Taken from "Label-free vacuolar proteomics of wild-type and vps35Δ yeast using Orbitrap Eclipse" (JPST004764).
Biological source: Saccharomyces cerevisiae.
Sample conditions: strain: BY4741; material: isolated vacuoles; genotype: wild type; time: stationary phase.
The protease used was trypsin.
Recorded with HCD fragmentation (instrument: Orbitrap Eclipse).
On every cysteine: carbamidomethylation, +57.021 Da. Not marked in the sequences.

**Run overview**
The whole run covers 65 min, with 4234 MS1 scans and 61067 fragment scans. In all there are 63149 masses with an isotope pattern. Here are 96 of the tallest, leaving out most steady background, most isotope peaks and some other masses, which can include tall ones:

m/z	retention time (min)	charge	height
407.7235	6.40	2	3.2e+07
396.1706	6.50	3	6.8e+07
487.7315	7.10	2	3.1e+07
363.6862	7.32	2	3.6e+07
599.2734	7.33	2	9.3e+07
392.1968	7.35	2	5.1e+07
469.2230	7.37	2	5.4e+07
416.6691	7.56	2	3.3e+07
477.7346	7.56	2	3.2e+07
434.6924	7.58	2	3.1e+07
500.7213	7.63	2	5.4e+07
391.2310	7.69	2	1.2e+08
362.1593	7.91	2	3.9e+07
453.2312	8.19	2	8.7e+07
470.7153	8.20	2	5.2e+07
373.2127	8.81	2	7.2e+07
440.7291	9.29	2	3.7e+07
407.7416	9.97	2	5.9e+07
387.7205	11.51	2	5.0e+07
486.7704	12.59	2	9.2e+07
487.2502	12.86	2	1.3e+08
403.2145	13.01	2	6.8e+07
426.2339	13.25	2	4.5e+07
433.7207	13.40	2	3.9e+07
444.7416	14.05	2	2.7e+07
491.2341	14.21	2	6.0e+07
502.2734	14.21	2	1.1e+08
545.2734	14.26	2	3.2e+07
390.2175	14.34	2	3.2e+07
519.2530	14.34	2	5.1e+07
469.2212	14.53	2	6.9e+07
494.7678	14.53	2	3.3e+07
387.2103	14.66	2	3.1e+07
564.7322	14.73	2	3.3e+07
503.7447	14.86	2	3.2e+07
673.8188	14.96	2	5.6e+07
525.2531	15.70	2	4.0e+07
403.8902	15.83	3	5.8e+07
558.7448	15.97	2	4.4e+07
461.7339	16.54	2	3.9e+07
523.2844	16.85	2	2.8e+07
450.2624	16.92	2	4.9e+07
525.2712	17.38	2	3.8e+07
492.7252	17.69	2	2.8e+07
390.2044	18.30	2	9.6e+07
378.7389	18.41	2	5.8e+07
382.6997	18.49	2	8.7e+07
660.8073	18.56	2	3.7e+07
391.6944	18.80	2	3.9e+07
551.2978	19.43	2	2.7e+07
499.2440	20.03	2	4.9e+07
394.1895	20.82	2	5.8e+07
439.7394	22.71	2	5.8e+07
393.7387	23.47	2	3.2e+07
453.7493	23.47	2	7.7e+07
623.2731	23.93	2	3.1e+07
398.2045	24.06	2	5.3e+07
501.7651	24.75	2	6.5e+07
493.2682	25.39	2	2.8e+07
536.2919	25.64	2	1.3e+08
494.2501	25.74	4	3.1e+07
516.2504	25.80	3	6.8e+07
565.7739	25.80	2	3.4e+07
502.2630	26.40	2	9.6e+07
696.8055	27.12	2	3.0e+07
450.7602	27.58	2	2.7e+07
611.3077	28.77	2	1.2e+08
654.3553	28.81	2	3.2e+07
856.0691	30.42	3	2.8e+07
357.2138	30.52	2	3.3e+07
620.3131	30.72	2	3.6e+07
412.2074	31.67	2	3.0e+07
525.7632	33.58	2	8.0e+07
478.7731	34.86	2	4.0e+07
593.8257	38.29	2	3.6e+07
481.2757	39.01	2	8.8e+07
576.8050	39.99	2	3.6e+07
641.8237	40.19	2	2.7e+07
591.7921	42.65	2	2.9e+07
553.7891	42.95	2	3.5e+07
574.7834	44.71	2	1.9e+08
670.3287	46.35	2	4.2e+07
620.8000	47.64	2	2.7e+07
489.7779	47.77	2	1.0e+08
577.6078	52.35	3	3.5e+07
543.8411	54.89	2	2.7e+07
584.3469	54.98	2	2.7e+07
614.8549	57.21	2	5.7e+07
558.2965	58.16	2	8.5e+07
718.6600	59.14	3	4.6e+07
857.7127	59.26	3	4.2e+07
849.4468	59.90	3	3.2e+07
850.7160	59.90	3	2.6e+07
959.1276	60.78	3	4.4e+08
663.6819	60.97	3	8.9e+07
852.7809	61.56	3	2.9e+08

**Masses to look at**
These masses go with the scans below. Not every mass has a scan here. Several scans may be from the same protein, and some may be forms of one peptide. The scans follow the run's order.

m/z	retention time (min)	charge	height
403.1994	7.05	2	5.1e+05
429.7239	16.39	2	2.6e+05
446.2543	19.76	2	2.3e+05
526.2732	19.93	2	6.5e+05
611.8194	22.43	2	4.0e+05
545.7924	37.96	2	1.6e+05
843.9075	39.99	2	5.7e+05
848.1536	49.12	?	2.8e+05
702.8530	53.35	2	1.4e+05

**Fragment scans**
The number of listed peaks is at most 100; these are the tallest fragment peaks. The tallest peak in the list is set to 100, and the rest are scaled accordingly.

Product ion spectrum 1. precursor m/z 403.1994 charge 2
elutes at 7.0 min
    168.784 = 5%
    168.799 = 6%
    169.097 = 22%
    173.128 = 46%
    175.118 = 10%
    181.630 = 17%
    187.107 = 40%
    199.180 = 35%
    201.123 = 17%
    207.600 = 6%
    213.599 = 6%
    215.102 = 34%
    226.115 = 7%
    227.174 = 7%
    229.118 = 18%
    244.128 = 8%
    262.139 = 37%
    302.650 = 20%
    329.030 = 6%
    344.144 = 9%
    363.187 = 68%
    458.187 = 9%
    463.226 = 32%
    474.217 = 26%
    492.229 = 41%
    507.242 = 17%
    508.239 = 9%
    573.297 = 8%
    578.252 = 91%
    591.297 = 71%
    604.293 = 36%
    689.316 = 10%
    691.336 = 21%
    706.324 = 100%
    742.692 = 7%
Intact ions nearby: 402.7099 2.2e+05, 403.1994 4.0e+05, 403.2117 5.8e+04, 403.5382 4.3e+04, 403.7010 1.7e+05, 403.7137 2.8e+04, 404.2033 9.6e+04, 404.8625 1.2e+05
Marked peaks: -
Sequence: no confident match

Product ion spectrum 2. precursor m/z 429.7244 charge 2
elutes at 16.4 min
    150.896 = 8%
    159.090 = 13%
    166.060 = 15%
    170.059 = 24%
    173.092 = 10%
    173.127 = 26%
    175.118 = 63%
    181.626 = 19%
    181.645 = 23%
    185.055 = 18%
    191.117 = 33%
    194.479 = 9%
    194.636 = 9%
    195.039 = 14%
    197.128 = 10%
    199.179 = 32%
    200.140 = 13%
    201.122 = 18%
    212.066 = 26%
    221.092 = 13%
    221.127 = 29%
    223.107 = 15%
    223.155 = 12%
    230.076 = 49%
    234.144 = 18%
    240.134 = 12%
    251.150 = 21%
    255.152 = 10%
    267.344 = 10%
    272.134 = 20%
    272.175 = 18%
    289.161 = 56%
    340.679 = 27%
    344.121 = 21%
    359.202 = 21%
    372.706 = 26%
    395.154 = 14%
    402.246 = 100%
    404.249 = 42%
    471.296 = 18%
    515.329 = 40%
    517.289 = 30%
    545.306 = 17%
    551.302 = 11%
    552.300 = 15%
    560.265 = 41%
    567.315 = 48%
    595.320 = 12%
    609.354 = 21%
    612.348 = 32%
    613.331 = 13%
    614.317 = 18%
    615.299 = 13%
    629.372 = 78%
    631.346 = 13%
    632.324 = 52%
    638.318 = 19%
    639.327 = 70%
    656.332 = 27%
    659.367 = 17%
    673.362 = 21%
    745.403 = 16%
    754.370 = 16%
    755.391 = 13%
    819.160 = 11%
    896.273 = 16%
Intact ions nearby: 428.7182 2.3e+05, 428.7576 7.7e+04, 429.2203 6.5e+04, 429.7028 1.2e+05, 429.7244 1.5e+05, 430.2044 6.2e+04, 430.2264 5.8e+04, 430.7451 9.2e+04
Marked peaks: 175.118: y1, 289.161: y2, 402.246: y3, 515.329: y4, 629.372: y5, 230.076: b2, 344.121: b3, 272.134: y2-NH3, 612.348: y5-NH3, 212.066: b2-H2O
Sequence: DNNLLNR
Assignment confidence: 0.98
Next best: none

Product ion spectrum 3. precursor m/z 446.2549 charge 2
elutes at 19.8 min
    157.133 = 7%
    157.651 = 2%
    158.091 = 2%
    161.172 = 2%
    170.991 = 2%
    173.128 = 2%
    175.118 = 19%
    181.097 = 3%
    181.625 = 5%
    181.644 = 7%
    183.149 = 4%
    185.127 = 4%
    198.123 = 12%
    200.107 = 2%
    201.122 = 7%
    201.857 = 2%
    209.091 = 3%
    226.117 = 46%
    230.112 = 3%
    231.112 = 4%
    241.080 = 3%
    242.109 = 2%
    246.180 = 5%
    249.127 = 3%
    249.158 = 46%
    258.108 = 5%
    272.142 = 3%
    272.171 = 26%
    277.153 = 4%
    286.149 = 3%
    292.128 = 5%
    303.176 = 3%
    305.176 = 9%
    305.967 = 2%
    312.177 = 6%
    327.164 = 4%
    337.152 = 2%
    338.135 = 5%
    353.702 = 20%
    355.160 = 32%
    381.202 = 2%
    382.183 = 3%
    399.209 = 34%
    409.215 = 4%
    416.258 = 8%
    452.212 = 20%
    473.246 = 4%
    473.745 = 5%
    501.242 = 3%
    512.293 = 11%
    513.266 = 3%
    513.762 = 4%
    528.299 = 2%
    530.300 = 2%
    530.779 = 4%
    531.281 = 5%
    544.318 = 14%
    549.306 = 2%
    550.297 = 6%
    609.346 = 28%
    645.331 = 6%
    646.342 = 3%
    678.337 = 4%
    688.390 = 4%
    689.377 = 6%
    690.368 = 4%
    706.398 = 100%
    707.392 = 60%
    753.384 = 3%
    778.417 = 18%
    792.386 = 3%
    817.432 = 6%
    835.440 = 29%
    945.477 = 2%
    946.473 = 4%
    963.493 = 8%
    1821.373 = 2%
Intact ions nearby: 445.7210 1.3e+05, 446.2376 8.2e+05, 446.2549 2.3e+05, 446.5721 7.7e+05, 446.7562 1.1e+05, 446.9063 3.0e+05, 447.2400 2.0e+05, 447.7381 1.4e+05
Marked peaks: 175.118: y1, 303.176: y2, 416.258: y3, 544.318: y4, 778.417: y6, 185.127: b2, 158.091: y1-NH3, 286.149: y2-NH3, 381.202: y6-NH3++, 157.133: a2
Sequence: LAYQIQR
Assignment confidence: 0.95
Next best: none

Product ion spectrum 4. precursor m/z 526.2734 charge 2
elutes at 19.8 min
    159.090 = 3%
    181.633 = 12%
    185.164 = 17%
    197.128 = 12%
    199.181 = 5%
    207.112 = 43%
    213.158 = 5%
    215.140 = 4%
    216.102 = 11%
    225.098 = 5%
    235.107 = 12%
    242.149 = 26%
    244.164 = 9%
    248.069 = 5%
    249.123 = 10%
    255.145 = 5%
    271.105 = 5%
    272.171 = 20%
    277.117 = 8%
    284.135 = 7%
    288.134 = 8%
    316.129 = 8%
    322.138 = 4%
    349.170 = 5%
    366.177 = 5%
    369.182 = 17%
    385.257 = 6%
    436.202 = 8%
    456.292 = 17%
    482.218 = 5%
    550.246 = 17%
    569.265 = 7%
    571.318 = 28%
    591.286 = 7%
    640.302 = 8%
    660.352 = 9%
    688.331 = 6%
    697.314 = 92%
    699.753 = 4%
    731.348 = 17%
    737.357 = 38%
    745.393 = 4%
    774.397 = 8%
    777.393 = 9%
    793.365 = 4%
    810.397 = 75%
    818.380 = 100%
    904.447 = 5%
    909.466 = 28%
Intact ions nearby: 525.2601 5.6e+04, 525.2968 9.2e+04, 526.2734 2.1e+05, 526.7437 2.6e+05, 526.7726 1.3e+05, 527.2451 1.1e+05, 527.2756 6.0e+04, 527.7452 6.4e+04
Marked peaks: 349.170: y3, 436.202: y4, 550.246: y5, 697.314: y6, 810.397: y7, 909.466: y8, 242.149: b3, 793.365: y7-NH3
Sequence: AAVIFNSSDK
Assignment confidence: 0.99
Next best: none

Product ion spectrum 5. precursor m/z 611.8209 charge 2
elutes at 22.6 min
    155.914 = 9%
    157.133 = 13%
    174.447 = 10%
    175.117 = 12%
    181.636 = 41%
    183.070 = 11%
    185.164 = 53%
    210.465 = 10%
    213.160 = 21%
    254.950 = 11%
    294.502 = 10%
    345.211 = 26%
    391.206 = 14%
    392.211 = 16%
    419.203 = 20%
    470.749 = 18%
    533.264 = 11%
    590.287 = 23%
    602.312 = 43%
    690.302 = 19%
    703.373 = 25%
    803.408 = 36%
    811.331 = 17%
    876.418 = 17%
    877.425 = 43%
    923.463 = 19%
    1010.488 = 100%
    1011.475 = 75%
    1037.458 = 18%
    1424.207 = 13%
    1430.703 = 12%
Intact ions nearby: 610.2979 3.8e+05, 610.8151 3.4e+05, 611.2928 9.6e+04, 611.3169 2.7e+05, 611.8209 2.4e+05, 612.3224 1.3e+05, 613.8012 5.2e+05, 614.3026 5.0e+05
Marked peaks: 175.117: y1, 533.264: y4, 590.287: y5, 703.373: y6, 923.463: y8, 1010.488: y9, 213.160: b2, 185.164: a2
Sequence: IVSGYIGEQTR
Assignment confidence: 0.90
Next best: none

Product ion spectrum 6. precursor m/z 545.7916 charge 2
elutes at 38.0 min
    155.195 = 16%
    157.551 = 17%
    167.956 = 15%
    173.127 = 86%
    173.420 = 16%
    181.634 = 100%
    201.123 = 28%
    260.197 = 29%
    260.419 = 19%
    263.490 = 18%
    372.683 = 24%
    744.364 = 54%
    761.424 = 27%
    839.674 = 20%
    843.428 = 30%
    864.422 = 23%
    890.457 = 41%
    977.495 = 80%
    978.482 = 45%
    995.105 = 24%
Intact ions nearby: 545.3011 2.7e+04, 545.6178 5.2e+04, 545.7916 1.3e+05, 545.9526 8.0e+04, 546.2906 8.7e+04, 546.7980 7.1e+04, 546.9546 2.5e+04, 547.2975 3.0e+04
Marked peaks: 260.197: y2, 761.424: y6, 890.457: y7, 977.495: y8, 201.123: b2, 173.127: a2
Sequence: ISETWVDIK
Assignment confidence: 0.98
Next best: none

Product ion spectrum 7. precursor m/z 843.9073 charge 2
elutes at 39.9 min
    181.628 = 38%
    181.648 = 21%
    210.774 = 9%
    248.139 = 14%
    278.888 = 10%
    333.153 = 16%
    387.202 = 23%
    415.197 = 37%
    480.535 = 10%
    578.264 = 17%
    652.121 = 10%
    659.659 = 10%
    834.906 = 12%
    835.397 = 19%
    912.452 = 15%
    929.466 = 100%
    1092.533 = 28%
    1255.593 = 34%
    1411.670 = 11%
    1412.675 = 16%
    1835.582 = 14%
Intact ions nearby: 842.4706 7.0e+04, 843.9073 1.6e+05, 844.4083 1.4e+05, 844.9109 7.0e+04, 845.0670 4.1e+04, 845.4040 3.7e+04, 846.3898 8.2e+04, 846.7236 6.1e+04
Marked peaks: 929.466: y9, 1092.533: y10, 1255.593: y11, 1411.670: y13, 333.153: b3, 912.452: y9-NH3, 415.197: b4-NH3, 578.264: b5-NH3, 248.139: a2, 834.906: parent-H2O++, 835.397: parent-NH3++, 1412.675: y13 isotope
Sequence: QFGVYYPNGESNALK
Assignment confidence: 0.90
Next best: none

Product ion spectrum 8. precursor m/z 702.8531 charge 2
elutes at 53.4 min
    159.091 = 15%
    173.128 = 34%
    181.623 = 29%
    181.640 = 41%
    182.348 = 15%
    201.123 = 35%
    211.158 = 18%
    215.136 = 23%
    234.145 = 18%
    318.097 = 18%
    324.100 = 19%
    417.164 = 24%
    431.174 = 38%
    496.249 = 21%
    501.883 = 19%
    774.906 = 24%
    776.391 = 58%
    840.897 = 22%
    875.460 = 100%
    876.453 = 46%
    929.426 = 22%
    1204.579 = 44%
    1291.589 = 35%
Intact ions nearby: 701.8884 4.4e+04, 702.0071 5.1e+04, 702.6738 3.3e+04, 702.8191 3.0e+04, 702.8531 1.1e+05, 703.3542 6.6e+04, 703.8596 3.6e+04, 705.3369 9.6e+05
Marked peaks: 234.145: y2, 776.391: y6, 875.460: y7, 1204.579: y10, 201.123: b2, 431.174: b4, 173.128: a2, 159.091: imm(W)
Sequence: LSDDVVDQWLSK
Assignment confidence: 0.90
Next best: none

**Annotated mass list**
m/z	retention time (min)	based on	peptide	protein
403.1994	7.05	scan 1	unlabelled	-
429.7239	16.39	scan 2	DNNLLNR	IML1
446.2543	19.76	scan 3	LAYQIQR	IML1 (or a close relative)
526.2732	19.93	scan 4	AAVIFNSSDK	TOS1
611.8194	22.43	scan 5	IVSGYIGEQTR	IML1
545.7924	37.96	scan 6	ISETWVDIK	IML1
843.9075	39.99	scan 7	QFGVYYPNGESNALK	TOS1
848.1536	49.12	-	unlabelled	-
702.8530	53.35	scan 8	LSDDVVDQWLSK	TOS1

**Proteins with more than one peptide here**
- Scans 2, 3, 5 and 6: 4 peptides of Vacuolar membrane-associated protein IML1 (IML1, P47170). These scans cover residues 259-269, 844-852, 1178-1184 and 1191-1197 of its 1584 residues. 1 of the peptides could also come from a close relative.
- Scans 4, 7 and 8: 3 peptides of Probable circularly permuted 1,3-beta-glucanase TOS1 (TOS1, P38288). These scans cover residues 94-108, 412-421 and 436-447 of its 455 residues.